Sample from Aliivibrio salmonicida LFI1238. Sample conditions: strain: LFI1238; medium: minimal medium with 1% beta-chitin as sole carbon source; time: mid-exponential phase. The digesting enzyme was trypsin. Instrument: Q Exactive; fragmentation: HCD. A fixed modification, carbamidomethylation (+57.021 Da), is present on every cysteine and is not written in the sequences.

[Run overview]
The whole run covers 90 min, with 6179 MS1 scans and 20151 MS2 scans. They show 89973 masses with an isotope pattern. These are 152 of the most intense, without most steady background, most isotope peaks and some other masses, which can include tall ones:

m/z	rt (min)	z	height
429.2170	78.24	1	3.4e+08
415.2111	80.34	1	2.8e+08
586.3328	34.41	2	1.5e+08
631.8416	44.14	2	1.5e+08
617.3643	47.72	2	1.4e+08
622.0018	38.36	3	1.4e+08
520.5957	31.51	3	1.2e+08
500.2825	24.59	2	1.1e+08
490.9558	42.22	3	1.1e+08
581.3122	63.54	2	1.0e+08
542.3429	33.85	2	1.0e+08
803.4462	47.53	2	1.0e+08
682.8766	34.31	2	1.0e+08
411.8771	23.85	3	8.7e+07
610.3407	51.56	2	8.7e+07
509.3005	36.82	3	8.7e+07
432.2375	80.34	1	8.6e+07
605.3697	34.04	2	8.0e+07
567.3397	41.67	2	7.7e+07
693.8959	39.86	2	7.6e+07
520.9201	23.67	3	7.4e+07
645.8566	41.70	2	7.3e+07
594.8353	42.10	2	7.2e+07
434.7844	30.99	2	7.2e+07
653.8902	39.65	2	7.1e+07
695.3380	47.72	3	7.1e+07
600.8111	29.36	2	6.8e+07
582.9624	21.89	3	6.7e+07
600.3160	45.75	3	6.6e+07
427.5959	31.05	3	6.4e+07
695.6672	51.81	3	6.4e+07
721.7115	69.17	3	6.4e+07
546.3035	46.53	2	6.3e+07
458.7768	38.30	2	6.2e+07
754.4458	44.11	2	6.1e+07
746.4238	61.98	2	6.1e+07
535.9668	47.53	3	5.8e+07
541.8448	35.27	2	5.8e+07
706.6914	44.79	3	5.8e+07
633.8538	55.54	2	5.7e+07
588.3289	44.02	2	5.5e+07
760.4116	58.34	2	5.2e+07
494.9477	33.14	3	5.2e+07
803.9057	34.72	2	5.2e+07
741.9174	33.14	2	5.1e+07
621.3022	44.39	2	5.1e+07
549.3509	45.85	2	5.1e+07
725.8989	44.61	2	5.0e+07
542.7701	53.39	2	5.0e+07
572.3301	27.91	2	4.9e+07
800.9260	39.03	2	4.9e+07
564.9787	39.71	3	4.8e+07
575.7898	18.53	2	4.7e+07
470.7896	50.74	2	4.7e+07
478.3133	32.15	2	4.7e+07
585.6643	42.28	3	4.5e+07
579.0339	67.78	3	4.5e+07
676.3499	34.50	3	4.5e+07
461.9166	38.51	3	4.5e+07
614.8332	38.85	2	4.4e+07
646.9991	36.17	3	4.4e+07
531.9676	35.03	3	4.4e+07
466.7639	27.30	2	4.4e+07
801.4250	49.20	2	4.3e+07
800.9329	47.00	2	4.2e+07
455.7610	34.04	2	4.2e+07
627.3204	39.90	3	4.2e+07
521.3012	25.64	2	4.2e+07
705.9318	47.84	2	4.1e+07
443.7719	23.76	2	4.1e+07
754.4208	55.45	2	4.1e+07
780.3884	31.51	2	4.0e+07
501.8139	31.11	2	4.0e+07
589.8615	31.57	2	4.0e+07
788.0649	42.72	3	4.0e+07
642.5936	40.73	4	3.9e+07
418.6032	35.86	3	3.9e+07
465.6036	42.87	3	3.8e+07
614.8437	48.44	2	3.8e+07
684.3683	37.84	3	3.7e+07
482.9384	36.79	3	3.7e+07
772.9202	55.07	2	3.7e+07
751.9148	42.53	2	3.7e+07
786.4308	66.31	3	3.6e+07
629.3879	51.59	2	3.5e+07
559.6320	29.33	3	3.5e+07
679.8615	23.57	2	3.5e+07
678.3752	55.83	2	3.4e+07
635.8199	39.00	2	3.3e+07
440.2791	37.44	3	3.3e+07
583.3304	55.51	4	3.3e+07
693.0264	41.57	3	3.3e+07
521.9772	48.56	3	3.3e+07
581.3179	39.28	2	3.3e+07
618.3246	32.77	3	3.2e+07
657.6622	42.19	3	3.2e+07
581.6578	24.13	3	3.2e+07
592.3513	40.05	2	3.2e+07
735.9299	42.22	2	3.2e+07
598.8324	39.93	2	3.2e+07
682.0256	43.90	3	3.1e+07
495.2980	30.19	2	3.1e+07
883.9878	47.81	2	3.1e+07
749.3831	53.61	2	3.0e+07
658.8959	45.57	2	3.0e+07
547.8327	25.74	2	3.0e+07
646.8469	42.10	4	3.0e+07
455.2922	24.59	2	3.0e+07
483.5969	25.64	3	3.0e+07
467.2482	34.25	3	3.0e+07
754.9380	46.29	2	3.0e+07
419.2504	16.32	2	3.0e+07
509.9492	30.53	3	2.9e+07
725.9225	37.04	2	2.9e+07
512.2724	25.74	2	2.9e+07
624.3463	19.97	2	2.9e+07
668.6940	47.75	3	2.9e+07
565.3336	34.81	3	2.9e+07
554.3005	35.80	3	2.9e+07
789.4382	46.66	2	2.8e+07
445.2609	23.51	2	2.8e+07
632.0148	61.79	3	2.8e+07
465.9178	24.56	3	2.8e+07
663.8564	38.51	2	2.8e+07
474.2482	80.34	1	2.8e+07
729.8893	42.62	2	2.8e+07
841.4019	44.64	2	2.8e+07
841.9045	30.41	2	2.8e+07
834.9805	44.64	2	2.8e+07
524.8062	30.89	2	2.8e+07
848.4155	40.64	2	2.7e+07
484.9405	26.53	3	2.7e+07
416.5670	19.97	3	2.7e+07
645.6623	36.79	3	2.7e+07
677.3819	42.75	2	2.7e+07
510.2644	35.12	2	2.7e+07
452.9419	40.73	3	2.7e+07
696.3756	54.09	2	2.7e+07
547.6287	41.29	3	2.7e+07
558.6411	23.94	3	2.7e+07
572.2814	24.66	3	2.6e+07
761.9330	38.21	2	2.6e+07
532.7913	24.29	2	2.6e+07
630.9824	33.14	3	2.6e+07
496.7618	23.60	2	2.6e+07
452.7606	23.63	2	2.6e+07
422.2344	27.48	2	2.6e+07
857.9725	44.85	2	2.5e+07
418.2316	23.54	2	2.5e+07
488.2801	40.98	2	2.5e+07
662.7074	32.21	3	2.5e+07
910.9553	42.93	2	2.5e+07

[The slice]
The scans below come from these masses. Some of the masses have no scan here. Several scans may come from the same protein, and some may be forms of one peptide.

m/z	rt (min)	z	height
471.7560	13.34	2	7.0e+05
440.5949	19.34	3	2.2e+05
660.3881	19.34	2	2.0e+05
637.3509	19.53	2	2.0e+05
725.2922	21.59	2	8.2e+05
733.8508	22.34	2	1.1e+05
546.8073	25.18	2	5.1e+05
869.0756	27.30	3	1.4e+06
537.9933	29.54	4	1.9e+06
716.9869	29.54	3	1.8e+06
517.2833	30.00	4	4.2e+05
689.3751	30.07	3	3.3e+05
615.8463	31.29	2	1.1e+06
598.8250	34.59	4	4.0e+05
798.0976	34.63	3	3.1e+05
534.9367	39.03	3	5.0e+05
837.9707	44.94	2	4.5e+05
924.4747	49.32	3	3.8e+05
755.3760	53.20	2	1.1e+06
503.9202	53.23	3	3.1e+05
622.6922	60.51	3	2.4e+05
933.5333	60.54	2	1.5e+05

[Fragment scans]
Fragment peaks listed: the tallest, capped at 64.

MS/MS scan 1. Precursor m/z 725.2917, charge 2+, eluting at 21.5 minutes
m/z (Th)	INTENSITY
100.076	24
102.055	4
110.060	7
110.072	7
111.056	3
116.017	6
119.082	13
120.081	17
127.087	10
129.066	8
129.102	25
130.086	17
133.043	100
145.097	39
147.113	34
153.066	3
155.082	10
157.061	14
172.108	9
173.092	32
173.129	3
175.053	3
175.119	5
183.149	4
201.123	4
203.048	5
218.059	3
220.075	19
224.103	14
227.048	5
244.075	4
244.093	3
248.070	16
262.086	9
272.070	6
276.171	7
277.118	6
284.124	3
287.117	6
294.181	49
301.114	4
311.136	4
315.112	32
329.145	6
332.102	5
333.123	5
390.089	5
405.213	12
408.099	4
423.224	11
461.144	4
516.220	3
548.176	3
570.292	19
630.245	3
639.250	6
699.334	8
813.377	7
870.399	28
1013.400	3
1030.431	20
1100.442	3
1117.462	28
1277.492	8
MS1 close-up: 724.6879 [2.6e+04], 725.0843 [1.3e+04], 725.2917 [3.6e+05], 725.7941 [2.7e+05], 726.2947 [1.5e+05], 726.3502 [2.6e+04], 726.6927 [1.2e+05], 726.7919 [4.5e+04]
Proposed peptide: ATCSCGNEFEFK 0.99
Identified fragments: 102.055: imm E, 120.081: imm F, 129.102: y1-H2O, 130.086: y1-NH3, 133.043: imm C(cam), 145.097: a2, 147.113: y1, 155.082: b2-H2O, 173.092: b2, 218.059: int(CG), 220.075: int(CS-CO), 244.075: int(TC-H2O), 244.093: int(NE), 248.070: int(CS), 262.086: int(TC), 276.171: y2-H2O, 277.118: int(EF), 294.181: y2, 301.114: int(GNE), 315.112: b3-H2O, 332.102: int(CGN), 333.123: b3, 390.089: int(CSC-H2O), 405.213: y3-H2O, 408.099: int(CSC), 423.224: y3, 461.144: int(CGNE), 570.292: y4, 630.245: y10-H2O^2+, 639.250: y10^2+, 699.334: y5, 813.377: y6, 870.399: y7, 1013.400: y8-NH3, 1030.431: y8, 1100.442: y9-NH3, 1117.462: y9, 1277.492: y10

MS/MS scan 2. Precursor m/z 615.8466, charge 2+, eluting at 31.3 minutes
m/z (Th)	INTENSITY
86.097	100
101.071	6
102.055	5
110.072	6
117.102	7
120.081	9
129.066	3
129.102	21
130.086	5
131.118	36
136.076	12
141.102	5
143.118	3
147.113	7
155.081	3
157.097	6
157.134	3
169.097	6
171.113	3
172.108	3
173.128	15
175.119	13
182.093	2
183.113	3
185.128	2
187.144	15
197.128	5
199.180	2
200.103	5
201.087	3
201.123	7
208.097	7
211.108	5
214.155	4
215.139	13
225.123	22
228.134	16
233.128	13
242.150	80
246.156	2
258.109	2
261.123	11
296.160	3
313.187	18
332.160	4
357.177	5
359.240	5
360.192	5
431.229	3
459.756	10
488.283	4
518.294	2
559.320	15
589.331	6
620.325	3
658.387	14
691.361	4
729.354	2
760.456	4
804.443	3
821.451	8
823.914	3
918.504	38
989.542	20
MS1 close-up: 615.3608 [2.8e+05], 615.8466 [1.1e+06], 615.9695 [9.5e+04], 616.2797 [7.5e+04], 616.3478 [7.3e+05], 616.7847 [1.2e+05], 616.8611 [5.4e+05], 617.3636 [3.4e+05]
Proposed peptide: LQAPYVAEIAR 0.99
Identified fragments: 86.097: imm L/I, 101.071: imm Q, 102.055: imm E, 136.076: imm Y, 141.102: int(AP-CO), 143.118: int(VA-CO), 157.134: int(IA-CO), 169.097: int(AP), 171.113: int(VA), 172.108: int(QA-CO), 175.119: y1, 185.128: int(IA), 200.103: int(QA), 201.087: int(AE), 214.155: a2, 225.123: b2-NH3, 233.128: int(PY-CO), 242.150: b2, 246.156: y2, 261.123: int(PY), 296.160: b3-NH3, 313.187: b3, 332.160: int(APY), 359.240: y3, 360.192: int(PYV), 431.229: int(APYV), 459.756: y8^2+, 488.283: y4, 559.320: y5, 658.387: y6, 821.451: y7, 918.504: y8, 989.542: y9

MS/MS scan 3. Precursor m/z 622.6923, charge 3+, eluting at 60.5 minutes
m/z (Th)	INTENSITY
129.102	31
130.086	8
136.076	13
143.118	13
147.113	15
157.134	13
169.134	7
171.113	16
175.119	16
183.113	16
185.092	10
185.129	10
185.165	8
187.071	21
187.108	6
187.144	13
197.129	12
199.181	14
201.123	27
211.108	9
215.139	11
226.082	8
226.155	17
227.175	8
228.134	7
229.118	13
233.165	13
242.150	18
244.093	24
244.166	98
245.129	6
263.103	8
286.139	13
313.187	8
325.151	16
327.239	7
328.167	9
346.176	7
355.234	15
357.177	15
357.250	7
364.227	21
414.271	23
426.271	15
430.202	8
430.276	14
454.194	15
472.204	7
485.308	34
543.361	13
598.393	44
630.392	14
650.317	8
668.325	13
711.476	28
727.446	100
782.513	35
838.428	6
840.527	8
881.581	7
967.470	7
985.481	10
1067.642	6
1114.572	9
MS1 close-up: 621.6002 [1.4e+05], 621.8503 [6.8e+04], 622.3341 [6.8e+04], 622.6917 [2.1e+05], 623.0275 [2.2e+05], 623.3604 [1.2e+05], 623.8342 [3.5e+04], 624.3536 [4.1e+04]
Proposed peptide: EVNELTLGEVAIIAGLPK 0.99
Identified fragments: 129.102: y1-H2O, 130.086: y1-NH3, 143.118: int(LG-CO), 147.113: y1, 157.134: int(AI-CO), 171.113: int(LG), 185.129: int(AI), 187.071: int(GE), 187.144: int(LT-CO), 197.129: int(LT-H2O), 199.181: int(II-CO), 201.123: a2, 211.108: b2-H2O, 215.139: int(LT), 226.082: int(NE-H2O), 226.155: y2-H2O, 227.175: int(II), 229.118: b2, 242.150: int(IAG), 244.093: int(NE), 244.166: y2, 286.139: int(GEV), 325.151: b3-H2O, 355.234: int(IIAG), 357.177: int(NEL), 357.250: y3, 414.271: y4, 454.194: b4-H2O, 472.204: b4, 485.308: y5, 598.393: y6, 668.325: b6-H2O, 711.476: y7, 782.513: y8, 838.428: b8-H2O, 881.581: y9, 967.470: b9-H2O, 985.481: b9, 1067.642: y11

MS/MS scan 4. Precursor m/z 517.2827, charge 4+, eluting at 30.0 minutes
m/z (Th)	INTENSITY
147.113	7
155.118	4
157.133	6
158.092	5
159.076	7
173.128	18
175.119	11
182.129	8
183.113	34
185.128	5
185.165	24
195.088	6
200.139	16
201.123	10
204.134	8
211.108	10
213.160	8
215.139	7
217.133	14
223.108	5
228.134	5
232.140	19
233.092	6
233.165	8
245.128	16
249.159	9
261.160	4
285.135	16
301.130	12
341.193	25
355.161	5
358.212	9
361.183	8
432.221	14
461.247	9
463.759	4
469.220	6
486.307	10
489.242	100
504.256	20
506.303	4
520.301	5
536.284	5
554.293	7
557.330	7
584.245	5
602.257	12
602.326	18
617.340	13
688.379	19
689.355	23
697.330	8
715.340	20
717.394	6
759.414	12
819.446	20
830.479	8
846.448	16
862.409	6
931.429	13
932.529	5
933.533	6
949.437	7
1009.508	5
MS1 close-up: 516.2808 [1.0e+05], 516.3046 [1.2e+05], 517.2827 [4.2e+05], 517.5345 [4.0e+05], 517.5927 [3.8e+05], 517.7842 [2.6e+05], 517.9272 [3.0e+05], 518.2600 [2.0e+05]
Proposed peptide: QVGSSIKPFIYSAALYHGK 0.99
Identified fragments: 147.113: y1, 200.139: a2, 204.134: y2, 211.108: b2-NH3, 228.134: b2, 341.193: y3, 355.161: b4-NH3, 358.212: int(PFI), 463.759: b9-H2O^2+, 486.307: int(IKPF), 504.256: y4, 520.301: b10-H2O^2+, 554.293: b6-H2O, 602.326: b11-NH3^2+, 617.340: y5, 688.379: y6, 759.414: y7, 846.448: y8, 1009.508: y9
Apparently also in the isolation window: FHSTELFSIGAEGR, 3+, precursor 517.59. Ions: 175.119: y1, 232.140: y2, 285.135: b2, 361.183: y3, 432.221: y4, 489.242: y5, 602.257: b5, 689.355: y7, 715.340: b6, 862.409: b7, 949.437: b8

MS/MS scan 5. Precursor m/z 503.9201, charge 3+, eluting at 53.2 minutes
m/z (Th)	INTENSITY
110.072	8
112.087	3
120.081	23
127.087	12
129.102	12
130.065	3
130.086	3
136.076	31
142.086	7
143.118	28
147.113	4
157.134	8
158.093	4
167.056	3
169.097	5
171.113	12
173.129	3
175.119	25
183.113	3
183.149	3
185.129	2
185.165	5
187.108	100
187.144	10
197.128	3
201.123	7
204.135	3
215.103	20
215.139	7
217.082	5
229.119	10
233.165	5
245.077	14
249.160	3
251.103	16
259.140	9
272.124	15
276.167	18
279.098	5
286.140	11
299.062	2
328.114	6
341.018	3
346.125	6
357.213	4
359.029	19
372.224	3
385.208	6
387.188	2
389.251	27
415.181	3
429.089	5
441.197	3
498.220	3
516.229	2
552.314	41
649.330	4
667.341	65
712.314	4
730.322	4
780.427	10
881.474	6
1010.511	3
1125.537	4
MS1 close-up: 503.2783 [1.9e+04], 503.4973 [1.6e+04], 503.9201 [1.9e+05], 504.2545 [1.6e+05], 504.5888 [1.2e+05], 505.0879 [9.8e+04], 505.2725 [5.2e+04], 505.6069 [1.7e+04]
Proposed peptide: DVGLDETIDYLTR 0.99
Identified fragments: 112.087: imm R-NH3, 136.076: imm Y, 143.118: int(GL-CO), 158.093: y1-NH3, 171.113: int(GL), 175.119: y1, 187.108: a2, 187.144: int(TI-CO), 197.128: int(TI-H2O), 201.123: int(LD-CO), 215.103: b2, 215.139: int(TI), 217.082: int(DE-CO), 229.119: int(LD), 245.077: int(DE), 251.103: int(DY-CO), 259.140: y2-NH3, 272.124: b3, 276.167: y2, 279.098: int(DY), 286.140: int(GLD), 328.114: int(DET-H2O), 346.125: int(DET), 357.213: a4, 372.224: y3-NH3, 385.208: b4, 389.251: y3, 415.181: int(GLDE), 552.314: y4, 649.330: y5-H2O, 667.341: y5, 712.314: b7-H2O, 730.322: b7, 780.427: y6, 881.474: y7, 1010.511: y8, 1125.537: y9

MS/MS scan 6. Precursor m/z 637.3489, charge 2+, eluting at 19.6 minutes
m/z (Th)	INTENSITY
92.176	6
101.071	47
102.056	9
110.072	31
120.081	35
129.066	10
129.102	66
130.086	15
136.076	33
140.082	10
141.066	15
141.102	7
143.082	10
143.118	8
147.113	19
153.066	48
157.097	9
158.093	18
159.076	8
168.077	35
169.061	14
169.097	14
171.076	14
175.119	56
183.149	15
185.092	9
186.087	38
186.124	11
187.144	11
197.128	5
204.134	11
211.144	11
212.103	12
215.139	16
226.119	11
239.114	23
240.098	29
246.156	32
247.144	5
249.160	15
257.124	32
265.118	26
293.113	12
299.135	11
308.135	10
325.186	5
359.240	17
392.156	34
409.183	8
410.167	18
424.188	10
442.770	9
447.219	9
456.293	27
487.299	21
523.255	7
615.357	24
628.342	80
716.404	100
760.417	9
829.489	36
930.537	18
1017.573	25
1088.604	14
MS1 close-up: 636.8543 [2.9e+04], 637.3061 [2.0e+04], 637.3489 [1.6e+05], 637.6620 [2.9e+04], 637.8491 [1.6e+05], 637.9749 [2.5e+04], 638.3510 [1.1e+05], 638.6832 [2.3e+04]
Proposed peptide: QGASTITQQLAR 0.99
Identified fragments: 101.071: a1, 129.066: int(GA), 141.066: int(AS-H2O), 158.093: a2, 159.076: int(AS), 168.077: b2-H2O, 169.061: b2-NH3, 175.119: y1, 186.087: b2, 187.144: int(TI-CO), 197.128: int(TI-H2O), 215.139: int(TI), 239.114: b3-H2O, 240.098: b3-NH3, 246.156: y2, 257.124: b3, 359.240: y3, 487.299: y4, 615.357: y5, 628.342: p-H2O^2+, 716.404: y6, 829.489: y7, 930.537: y8, 1017.573: y9, 1088.604: y10

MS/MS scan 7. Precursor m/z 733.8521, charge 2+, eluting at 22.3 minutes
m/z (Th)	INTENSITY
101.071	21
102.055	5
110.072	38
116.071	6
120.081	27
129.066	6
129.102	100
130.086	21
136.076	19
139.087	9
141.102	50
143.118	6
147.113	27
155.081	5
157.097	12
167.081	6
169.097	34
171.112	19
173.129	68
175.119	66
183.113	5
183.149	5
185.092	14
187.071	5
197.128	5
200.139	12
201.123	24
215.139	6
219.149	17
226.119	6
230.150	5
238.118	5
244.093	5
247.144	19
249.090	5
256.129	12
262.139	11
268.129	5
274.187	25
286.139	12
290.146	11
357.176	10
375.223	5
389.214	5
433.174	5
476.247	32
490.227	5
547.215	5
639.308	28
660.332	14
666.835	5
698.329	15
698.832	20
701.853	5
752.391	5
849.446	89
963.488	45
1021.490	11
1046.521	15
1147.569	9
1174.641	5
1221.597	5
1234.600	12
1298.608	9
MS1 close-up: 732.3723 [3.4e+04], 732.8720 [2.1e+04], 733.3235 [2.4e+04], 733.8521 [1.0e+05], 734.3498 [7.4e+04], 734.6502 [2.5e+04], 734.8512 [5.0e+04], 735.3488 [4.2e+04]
Proposed peptide: APSTM[+15.9949]NPIYSVDR 0.99
Identified fragments: 136.076: imm Y, 141.102: a2, 169.097: b2, 175.119: y1, 238.118: b3-H2O, 256.129: b3, 268.129: int(PST-H2O), 286.139: int(PST), 290.146: y2, 357.176: b4, 389.214: y3, 433.174: int(PSTM[+15.9949]), 476.247: y4, 547.215: int(PSTM[+15.9949]N), 639.308: y5, 698.329: y12^2+, 698.832: y12^2+ 13C, 701.853: p-CH4SO^2+, 752.391: y6, 849.446: y7, 963.488: y8, 1046.521: y9-CH4SO, 1147.569: y10-CH4SO, 1234.600: y11-CH4SO, 1298.608: y11

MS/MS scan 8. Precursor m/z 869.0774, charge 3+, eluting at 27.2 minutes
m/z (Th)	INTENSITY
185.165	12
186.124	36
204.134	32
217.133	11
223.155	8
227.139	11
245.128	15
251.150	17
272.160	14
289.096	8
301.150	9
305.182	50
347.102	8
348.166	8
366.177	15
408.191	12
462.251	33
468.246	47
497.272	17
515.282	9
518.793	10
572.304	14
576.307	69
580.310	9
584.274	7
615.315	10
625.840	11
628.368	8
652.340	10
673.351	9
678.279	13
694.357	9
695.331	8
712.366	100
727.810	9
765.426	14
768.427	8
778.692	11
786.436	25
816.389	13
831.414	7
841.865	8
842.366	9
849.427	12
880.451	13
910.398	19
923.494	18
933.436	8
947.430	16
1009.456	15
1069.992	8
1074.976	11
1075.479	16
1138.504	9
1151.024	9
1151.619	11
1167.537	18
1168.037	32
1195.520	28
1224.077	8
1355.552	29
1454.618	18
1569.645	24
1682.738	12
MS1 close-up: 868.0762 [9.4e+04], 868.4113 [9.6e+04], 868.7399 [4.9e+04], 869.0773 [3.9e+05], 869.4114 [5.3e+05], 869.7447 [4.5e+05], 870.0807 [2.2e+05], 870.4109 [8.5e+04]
Proposed peptide: SALGKDTIHLDVCGECHPFYTGK 0.99
Identified fragments: 186.124: y2-H2O, 204.134: y2, 217.133: int(PF-CO), 223.155: int(IH-CO), 245.128: int(PF), 251.150: int(IH), 272.160: b3, 301.150: int(GKD), 305.182: y3, 347.102: int(CGE), 366.177: int(HLD), 408.191: int(PFY), 462.251: b9^2+, 468.246: y4, 518.793: b10^2+, 572.304: b6, 576.307: b11^2+, 615.315: y5, 625.840: b12^2+, 673.351: b7, 678.279: y11^2+, 694.357: y6-H2O, 712.366: y6, 727.810: y12^2+, 768.427: b8-H2O, 778.692: y20^3+, 786.436: b8, 816.389: y21^3+, 831.414: y7-H2O, 841.865: y14^2+, 842.366: y14^2+ 13C, 849.427: y7, 910.398: y15^2+, 923.494: b9, 947.430: b17^2+, 1009.456: y8, 1074.976: y18^2+, 1075.479: y18^2+ 13C, 1138.504: y9, 1151.024: b20^2+, 1167.537: y20^2+, 1168.037: y20^2+ 13C, 1195.520: y10, 1224.077: y21^2+, 1355.552: y11, 1454.618: y12, 1569.645: y13, 1682.738: y14

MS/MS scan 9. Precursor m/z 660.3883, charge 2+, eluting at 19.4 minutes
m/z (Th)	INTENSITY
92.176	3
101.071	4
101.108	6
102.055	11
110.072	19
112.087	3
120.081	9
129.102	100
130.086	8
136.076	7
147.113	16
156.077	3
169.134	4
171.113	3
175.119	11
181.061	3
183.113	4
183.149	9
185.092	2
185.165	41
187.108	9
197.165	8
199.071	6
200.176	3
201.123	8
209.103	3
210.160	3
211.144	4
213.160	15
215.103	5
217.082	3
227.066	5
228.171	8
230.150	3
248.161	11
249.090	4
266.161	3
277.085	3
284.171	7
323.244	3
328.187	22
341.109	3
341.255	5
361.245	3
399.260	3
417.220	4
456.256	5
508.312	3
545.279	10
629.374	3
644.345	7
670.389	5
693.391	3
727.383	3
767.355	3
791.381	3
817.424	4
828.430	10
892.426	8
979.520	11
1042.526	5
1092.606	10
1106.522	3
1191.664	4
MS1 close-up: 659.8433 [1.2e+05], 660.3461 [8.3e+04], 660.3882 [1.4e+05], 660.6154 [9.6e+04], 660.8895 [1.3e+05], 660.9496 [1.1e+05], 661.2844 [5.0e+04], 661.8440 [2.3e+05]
Proposed peptide: KVISAQNAFLTK 0.99
Identified fragments: 101.071: imm Q, 101.108: a1, 120.081: imm F, 129.102: y1-H2O, 130.086: y1-NH3, 147.113: y1, 200.176: a2, 210.160: b2-H2O, 211.144: b2-NH3, 228.171: b2, 230.150: y2-H2O, 248.161: y2, 323.244: b3-H2O, 341.255: b3, 361.245: y3, 508.312: y4, 693.391: y6, 979.520: y9, 1092.606: y10, 1191.664: y11

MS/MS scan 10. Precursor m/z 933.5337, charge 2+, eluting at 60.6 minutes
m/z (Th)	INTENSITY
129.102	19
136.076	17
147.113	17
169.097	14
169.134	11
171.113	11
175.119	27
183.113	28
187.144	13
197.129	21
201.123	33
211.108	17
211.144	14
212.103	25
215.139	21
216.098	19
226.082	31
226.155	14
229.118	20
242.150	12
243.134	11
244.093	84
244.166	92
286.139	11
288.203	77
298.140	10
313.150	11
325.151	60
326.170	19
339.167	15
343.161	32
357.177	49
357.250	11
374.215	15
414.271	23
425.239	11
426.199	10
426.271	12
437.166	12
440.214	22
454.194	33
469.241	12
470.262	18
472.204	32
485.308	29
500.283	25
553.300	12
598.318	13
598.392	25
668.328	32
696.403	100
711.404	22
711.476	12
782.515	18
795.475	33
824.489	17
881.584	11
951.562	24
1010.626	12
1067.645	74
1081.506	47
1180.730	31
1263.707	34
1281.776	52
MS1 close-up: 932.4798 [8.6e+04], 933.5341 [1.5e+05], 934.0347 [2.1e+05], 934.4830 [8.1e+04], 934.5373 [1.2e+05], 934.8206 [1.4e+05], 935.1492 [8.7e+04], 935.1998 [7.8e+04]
The same neutral mass as scan 3, at another charge and at about the same time. Recurring here: that scan's y3, y4, y5, y6, y7, y8, y9 and y11.
Proposed peptide: EVNELTLGEVAIIAGLPK 0.99
Identified fragments: 129.102: y1-H2O, 147.113: y1, 201.123: a2, 211.108: b2-H2O, 226.155: y2-H2O, 229.118: b2, 242.150: int(IAG), 244.166: y2, 286.139: int(GEV), 325.151: b3-H2O, 339.167: int(NEL-H2O), 343.161: b3, 357.177: int(NEL), 357.250: y3, 414.271: y4, 454.194: b4-H2O, 472.204: b4, 485.308: y5, 598.392: y6, 668.328: b6-H2O, 711.476: y7, 782.515: y8, 881.584: y9, 1010.626: y10, 1067.645: y11, 1180.730: y12, 1281.776: y13

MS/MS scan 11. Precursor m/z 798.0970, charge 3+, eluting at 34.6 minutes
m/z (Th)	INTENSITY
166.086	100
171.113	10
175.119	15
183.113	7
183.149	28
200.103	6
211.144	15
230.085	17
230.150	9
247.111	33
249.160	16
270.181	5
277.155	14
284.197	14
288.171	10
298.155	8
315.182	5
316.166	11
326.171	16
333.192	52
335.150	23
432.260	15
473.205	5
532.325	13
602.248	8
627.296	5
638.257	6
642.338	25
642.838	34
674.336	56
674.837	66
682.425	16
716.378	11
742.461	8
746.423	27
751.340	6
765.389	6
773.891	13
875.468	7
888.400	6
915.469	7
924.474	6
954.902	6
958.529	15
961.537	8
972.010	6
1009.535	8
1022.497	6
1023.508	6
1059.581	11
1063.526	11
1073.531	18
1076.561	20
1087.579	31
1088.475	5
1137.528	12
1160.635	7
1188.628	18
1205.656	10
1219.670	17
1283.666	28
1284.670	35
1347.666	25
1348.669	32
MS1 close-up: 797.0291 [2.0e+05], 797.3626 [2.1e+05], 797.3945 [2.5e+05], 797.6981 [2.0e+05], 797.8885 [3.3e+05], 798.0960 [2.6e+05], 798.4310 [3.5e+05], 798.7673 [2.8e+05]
Proposed peptide: IYVRPLSEETKDDVTTIVWK 0.99
Identified fragments: 249.160: a2, 277.155: b2, 315.182: y2-H2O, 316.166: y2-NH3, 333.192: y2, 432.260: y3, 532.325: b4, 716.378: b12^2+, 742.461: b6, 773.891: b13^2+, 915.469: b16-H2O^2+, 924.474: b16^2+, 958.529: b8, 961.537: y8, 972.010: b17-H2O^2+, 1059.581: a9, 1076.561: y9, 1087.579: b9, 1160.635: a10, 1188.628: b10
Apparently also in the isolation window: GLIAQCTADEELAEHLSTDCR, 3+, precursor 797.03. Ions: 171.113: b2, 175.119: y1, 284.197: b3, 335.150: y2, 638.257: y5, 751.340: y6, 888.400: y7, 1088.475: y9

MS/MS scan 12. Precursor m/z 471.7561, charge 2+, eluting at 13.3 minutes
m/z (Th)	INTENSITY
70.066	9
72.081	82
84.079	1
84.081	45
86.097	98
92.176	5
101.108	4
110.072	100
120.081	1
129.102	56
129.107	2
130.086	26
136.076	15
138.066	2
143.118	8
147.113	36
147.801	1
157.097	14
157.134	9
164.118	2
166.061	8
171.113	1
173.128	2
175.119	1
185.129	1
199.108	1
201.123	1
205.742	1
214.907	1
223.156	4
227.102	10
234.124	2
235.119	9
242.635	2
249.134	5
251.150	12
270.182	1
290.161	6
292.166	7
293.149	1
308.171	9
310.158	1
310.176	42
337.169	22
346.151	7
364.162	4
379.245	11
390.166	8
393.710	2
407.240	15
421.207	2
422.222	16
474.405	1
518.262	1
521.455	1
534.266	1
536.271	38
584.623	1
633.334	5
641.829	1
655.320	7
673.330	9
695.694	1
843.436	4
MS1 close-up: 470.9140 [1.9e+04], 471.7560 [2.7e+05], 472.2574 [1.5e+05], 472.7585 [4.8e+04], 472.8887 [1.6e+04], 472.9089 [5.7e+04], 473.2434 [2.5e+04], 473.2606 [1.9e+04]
Proposed peptide: VGIHPEYK 0.99
Identified fragments: 70.066: imm P, 72.081: imm V, 84.081: imm K-NH3, 86.097: imm L/I, 101.108: imm K, 110.072: imm H, 129.102: a2, 130.086: y1-NH3, 136.076: imm Y, 143.118: int(GI-CO), 147.113: y1, 157.097: b2, 171.113: int(GI), 199.108: int(PE-CO), 223.156: int(IH-CO), 227.102: int(PE), 235.119: int(HP), 251.150: int(IH), 270.182: b3, 292.166: y2-H2O, 293.149: y2-NH3, 308.171: int(GIH), 310.176: y2, 337.169: y5^2+, 346.151: int(HPE-H2O), 364.162: int(HPE), 379.245: a4, 390.166: int(PEY), 393.710: y6^2+, 407.240: b4, 421.207: y3-H2O, 422.222: y7^2+, 518.262: y4-H2O, 536.271: y4, 633.334: b6, 655.320: y5-H2O, 673.330: y5, 843.436: y7

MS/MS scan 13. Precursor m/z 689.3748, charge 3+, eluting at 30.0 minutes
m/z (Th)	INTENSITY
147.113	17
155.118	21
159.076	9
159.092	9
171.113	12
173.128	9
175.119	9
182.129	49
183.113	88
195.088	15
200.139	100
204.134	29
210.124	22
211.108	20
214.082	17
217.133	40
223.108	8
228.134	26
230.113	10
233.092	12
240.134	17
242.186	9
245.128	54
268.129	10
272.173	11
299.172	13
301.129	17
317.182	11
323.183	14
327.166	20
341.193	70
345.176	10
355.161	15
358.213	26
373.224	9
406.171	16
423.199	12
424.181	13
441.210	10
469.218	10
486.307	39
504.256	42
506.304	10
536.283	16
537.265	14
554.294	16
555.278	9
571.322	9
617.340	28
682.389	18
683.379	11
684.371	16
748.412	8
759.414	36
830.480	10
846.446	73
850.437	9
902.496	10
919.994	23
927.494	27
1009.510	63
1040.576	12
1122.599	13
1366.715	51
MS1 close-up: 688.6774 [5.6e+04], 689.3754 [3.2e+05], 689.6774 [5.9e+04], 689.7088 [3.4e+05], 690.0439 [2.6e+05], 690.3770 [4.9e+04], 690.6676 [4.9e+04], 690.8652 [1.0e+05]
Same neutral mass as scan 4, in a different charge state and at about the same time. The peaks in common include that scan's y1, y2, y3, y4, y5, y7, y8 and y9.
Proposed peptide: QVGSSIKPFIYSAALYHGK 0.99
Identified fragments: 147.113: y1, 159.076: int(SA), 195.088: int(HG), 200.139: a2, 204.134: y2, 210.124: b2-H2O, 211.108: b2-NH3, 217.133: int(PF-CO), 228.134: b2, 230.113: int(SAA), 242.186: int(IK), 245.128: int(PF), 268.129: b3-NH3, 301.129: int(YH), 323.183: y3-H2O, 341.193: y3, 345.176: int(GSSI), 355.161: b4-NH3, 358.213: int(PFI), 373.224: int(KPF), 441.210: b5-H2O, 486.307: int(IKPF), 504.256: y4, 554.294: b6-H2O, 555.278: b6-NH3, 617.340: y5, 682.389: b7-H2O, 759.414: y7, 846.446: y8, 919.994: y17^2+, 927.494: b9-NH3, 1009.510: y9, 1040.576: b10-NH3, 1122.599: y10, 1366.715: y12

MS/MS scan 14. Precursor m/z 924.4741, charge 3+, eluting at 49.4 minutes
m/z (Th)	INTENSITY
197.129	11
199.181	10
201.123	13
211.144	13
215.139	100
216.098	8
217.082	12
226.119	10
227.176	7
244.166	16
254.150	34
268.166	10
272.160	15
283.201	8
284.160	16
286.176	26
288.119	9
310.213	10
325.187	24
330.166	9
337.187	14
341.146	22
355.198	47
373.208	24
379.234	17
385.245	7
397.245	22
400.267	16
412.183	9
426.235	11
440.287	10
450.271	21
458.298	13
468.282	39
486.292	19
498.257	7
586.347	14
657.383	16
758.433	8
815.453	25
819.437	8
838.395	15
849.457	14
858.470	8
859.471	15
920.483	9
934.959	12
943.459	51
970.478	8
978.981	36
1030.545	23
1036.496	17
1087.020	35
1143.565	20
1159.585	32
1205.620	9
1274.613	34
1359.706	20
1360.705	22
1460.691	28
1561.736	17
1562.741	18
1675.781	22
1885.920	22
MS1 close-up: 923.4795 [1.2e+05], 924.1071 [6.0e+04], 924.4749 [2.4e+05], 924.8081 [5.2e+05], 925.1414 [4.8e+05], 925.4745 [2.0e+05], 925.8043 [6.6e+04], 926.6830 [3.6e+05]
Proposed peptide: TLASLITDAPINTWDESQGTAWRPK 0.99
Identified fragments: 197.129: b2-H2O, 199.181: int(LI-CO), 201.123: int(SL), 211.144: int(PI), 215.139: b2, 216.098: int(NT), 217.082: int(TD), 227.176: int(LI), 244.166: y2, 254.150: int(LAS-H2O), 268.166: b3-H2O, 272.160: int(LAS), 286.176: b3, 288.119: int(TDA), 325.187: int(PIN), 330.166: int(ITD), 355.198: b4-H2O, 373.208: b4, 385.245: int(LASL), 400.267: y3, 426.235: int(PINT), 458.298: a5, 468.282: b5-H2O, 486.292: b5, 586.347: y4, 657.383: y5, 758.433: y6, 815.453: b8, 838.395: y14^2+, 934.959: y16-NH3^2+, 943.459: y16^2+, 970.478: y17-NH3^2+, 978.981: y17^2+, 1030.545: y9, 1036.496: y18^2+, 1087.020: y19^2+, 1143.565: y20^2+, 1159.585: y10, 1274.613: y11, 1460.691: y12, 1561.736: y13, 1562.741: y13 13C, 1675.781: y14, 1885.920: y16

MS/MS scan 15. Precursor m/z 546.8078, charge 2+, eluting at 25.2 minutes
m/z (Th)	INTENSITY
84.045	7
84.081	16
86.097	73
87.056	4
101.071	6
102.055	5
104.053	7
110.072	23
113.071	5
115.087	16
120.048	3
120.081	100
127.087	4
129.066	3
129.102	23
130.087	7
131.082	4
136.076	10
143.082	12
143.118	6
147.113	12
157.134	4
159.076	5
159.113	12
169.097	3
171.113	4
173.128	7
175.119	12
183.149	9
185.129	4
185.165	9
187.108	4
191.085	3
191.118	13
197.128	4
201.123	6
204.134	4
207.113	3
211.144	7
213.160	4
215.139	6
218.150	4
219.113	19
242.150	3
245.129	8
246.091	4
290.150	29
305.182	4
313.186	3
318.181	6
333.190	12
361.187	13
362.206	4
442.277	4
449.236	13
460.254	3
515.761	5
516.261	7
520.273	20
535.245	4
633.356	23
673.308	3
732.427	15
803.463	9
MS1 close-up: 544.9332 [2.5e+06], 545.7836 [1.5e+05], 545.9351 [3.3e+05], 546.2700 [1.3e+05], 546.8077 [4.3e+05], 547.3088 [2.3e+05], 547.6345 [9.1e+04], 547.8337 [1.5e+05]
Proposed peptide: AAFAVLASGSAK 0.99
Identified fragments: 84.081: imm K-NH3, 86.097: imm L/I, 115.087: a2, 120.081: imm F, 129.102: y1-H2O, 130.087: y1-NH3, 131.082: int(AS-CO), 143.082: b2, 143.118: int(AV-CO), 147.113: y1, 157.134: int(LA-CO), 159.076: int(AS), 171.113: int(AV), 185.129: int(LA), 185.165: int(VL-CO), 191.118: int(AF-CO), 201.123: y2-NH3, 213.160: int(VL), 218.150: y2, 219.113: int(AF), 290.150: b3, 305.182: y3, 318.181: int(FAV), 333.190: a4, 361.187: b4, 362.206: y4, 449.236: y5, 460.254: b5, 520.273: y6, 633.356: y7, 732.427: y8, 803.463: y9

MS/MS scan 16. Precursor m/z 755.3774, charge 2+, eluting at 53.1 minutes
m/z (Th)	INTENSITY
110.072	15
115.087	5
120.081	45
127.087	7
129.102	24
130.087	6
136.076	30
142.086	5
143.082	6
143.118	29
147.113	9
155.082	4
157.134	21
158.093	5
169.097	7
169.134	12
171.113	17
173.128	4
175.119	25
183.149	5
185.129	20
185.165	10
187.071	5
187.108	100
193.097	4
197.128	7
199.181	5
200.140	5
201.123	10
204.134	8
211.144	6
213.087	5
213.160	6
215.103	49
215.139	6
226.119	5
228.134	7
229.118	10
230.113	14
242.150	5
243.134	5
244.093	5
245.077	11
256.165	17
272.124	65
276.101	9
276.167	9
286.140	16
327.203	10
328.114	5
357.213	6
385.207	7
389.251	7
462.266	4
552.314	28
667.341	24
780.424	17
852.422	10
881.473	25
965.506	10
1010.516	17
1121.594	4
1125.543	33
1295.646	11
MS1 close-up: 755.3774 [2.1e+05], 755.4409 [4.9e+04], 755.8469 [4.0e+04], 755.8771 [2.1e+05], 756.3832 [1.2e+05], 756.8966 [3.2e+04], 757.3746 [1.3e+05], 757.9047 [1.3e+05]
The same neutral mass as scan 5, in a different charge state and at about the same time. The peaks in common include scan 5's y2, y3, y4, y5, y6, y7, y8 and y9.
Proposed peptide: DVGLDETIDYLTR 0.99
Identified fragments: 136.076: imm Y, 143.118: int(GL-CO), 158.093: y1-NH3, 171.113: int(GL), 175.119: y1, 187.108: a2, 197.128: int(TI-H2O), 201.123: int(LD-CO), 215.103: b2, 215.139: int(TI), 229.118: int(LD), 245.077: int(DE), 272.124: b3, 276.167: y2, 286.140: int(GLD), 357.213: a4, 385.207: b4, 389.251: y3, 552.314: y4, 667.341: y5, 780.424: y6, 881.473: y7, 1010.516: y8, 1125.543: y9, 1295.646: y11

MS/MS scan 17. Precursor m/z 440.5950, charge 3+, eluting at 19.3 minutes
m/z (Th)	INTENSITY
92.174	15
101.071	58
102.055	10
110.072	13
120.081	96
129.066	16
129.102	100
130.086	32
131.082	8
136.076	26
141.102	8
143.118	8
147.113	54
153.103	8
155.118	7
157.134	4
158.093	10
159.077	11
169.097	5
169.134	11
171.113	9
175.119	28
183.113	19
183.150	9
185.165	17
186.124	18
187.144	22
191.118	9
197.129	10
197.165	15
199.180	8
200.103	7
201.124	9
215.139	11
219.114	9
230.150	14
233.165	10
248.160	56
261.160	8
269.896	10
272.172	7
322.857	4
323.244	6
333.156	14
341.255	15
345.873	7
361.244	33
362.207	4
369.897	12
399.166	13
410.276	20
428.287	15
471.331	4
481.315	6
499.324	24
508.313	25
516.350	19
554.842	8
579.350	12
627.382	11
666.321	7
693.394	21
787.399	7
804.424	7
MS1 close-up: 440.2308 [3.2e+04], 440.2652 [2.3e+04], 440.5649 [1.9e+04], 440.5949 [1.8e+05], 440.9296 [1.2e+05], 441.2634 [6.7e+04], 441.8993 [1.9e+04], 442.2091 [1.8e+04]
The same neutral mass as scan 9, in a different charge state and at about the same time. Recurring here: that scan's b3, y1, y2, y3, y4 and y6.
Proposed peptide: KVISAQNAFLTK 0.99
Identified fragments: 101.071: imm Q, 120.081: imm F, 129.102: y1-H2O, 130.086: y1-NH3, 131.082: int(SA-CO), 147.113: y1, 159.077: int(SA), 183.113: int(IS-H2O), 187.144: int(LT-CO), 191.118: int(AF-CO), 197.129: int(LT-H2O), 200.103: int(AQ), 201.124: int(IS), 215.139: int(LT), 219.114: int(AF), 230.150: y2-H2O, 233.165: int(FL-CO), 248.160: y2, 261.160: int(FL), 323.244: b3-H2O, 333.156: int(NAF), 341.255: b3, 361.244: y3, 362.207: b7-H2O^2+, 410.276: b4-H2O, 428.287: b4, 471.331: a5, 481.315: b5-H2O, 499.324: b5, 508.313: y4, 579.350: y5, 627.382: b6, 693.394: y6, 804.424: y7-NH3

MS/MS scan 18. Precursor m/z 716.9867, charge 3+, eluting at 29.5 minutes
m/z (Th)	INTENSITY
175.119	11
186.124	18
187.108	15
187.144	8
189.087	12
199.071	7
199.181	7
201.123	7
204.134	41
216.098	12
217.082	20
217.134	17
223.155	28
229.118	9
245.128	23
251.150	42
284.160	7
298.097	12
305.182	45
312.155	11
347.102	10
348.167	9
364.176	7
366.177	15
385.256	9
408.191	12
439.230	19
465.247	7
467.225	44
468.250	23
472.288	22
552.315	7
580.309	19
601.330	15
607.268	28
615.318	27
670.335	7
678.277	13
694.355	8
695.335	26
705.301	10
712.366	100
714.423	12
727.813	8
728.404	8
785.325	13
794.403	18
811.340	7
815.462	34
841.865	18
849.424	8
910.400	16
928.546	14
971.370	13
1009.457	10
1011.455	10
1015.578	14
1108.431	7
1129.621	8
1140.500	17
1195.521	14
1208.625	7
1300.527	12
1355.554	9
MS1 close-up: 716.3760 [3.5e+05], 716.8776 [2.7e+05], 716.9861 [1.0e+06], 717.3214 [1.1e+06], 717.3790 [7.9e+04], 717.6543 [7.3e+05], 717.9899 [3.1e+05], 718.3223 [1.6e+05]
Relative to scan 8, the neutral mass is about 456.27 Da lighter. Recurring here: scan 8's y7, y8, y10, y11, y11^2+, y12^2+, y14^2+ and y15^2+. Shifted by that mass: that scan's b7 to 217.082 (b2 here), b9 to 467.225 (b4 here).
Proposed peptide: DTIHLDVCGECHPFYTGK 0.99
Identified fragments: 186.124: y2-H2O, 187.108: y2-NH3, 189.087: a2, 199.071: b2-H2O, 201.123: int(LD-CO), 204.134: y2, 217.082: b2, 217.134: int(PF-CO), 223.155: int(IH-CO), 229.118: int(LD), 245.128: int(PF), 251.150: int(IH), 298.097: int(CH), 305.182: y3, 312.155: b3-H2O, 347.102: int(CGE), 366.177: int(HLD), 408.191: int(PFY), 439.230: a4, 465.247: int(HLDV), 467.225: b4, 468.250: y4, 552.315: a5, 580.309: b5, 607.268: y15^3+, 615.318: y5, 678.277: y11^2+, 694.355: y6-H2O, 695.335: b6, 712.366: y6, 727.813: y12^2+, 785.325: y13^2+, 794.403: b7, 841.865: y14^2+, 849.424: y7, 910.400: y15^2+, 1009.457: y8, 1011.455: b9, 1140.500: b10, 1195.521: y10, 1300.527: b11, 1355.554: y11

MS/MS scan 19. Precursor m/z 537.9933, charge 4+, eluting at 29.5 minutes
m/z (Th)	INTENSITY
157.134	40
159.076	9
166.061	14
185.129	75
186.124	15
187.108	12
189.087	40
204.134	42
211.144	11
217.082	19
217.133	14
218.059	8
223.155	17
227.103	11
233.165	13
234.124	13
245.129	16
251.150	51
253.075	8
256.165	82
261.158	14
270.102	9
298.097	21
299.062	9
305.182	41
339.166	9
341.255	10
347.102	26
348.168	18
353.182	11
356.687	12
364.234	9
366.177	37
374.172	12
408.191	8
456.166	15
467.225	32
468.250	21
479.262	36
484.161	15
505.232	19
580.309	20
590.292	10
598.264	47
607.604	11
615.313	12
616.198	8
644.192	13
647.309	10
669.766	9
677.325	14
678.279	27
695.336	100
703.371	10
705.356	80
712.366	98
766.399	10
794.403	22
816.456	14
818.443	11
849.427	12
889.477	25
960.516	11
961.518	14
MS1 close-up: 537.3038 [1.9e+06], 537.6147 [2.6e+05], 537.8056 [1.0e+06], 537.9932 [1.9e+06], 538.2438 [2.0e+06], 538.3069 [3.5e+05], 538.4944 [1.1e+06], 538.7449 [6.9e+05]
Same neutral mass as scan 18, in a different charge state and at about the same time. Recurring here: scan 18's b7, y2, y3, y4, y5, y6, y7 and y11^2+.
Proposed peptide: DTIHLDVCGECHPFYTGK 0.99
Identified fragments: 159.076: int(TG), 186.124: y2-H2O, 187.108: y2-NH3, 189.087: a2, 204.134: y2, 217.082: b2, 217.133: int(PF-CO), 218.059: int(CG), 223.155: int(IH-CO), 245.129: int(PF), 251.150: int(IH), 270.102: int(CH-CO), 298.097: int(CH), 305.182: y3, 339.166: b6-H2O^2+, 347.102: int(CGE), 348.168: b6^2+, 356.687: y6^2+, 364.234: int(IHL), 366.177: int(HLD), 408.191: int(PFY), 467.225: b4, 468.250: y4, 479.262: int(IHLD), 484.161: int(GECH), 505.232: y8^2+, 580.309: b5, 598.264: y10^2+, 615.313: y5, 669.766: y11-NH3^2+, 677.325: b6-H2O, 678.279: y11^2+, 695.336: b6, 712.366: y6, 794.403: b7, 849.427: y7

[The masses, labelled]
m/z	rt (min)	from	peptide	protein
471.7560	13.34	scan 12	VGIHPEYK	rpmE
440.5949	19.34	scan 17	KVISAQNAFLTK	mrcA
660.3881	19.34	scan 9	KVISAQNAFLTK	mrcA
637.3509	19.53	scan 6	QGASTITQQLAR	mrcA
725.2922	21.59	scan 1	ATCSCGNEFEFK	rpmE
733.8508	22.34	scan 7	APSTM[+15.9949]NPIYSVDR	mrcA
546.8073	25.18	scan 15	AAFAVLASGSAK	mrcA
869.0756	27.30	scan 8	SALGKDTIHLDVCGECHPFYTGK	rpmE
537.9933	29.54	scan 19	DTIHLDVCGECHPFYTGK	rpmE
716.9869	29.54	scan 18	DTIHLDVCGECHPFYTGK	rpmE
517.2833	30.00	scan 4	QVGSSIKPFIYSAALYHGK	mrcA
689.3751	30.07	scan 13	QVGSSIKPFIYSAALYHGK	mrcA
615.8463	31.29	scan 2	LQAPYVAEIAR	mrcA
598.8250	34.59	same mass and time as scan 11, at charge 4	IYVRPLSEETKDDVTTIVWK	mrcA
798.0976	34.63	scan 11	IYVRPLSEETKDDVTTIVWK	mrcA
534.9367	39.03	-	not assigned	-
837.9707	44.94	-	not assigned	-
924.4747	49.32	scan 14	TLASLITDAPINTWDESQGTAWRPK	mrcA
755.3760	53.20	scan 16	DVGLDETIDYLTR	mrcA
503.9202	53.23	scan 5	DVGLDETIDYLTR	mrcA
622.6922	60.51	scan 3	EVNELTLGEVAIIAGLPK	mrcA
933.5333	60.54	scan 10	EVNELTLGEVAIIAGLPK	mrcA

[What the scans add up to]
- Scans 1, 8, 12, 18 and 19: 4 peptides of Large ribosomal subunit protein bL31 (rpmE, B6EMM4). These scans cover residues 3-10 and 14-48 of its 72 residues.
- Scans 2, 3, 4, 5, 6, 7, 9, 10, 11, 13, 14, 15, 16 and 17: 10 peptides of Penicillin-binding protein 1A (mrcA, B6EM36). These scans cover residues 104-127, 187-217, 259-269, 409-428, 472-515, 545-557 and 639-650 of its 832 residues.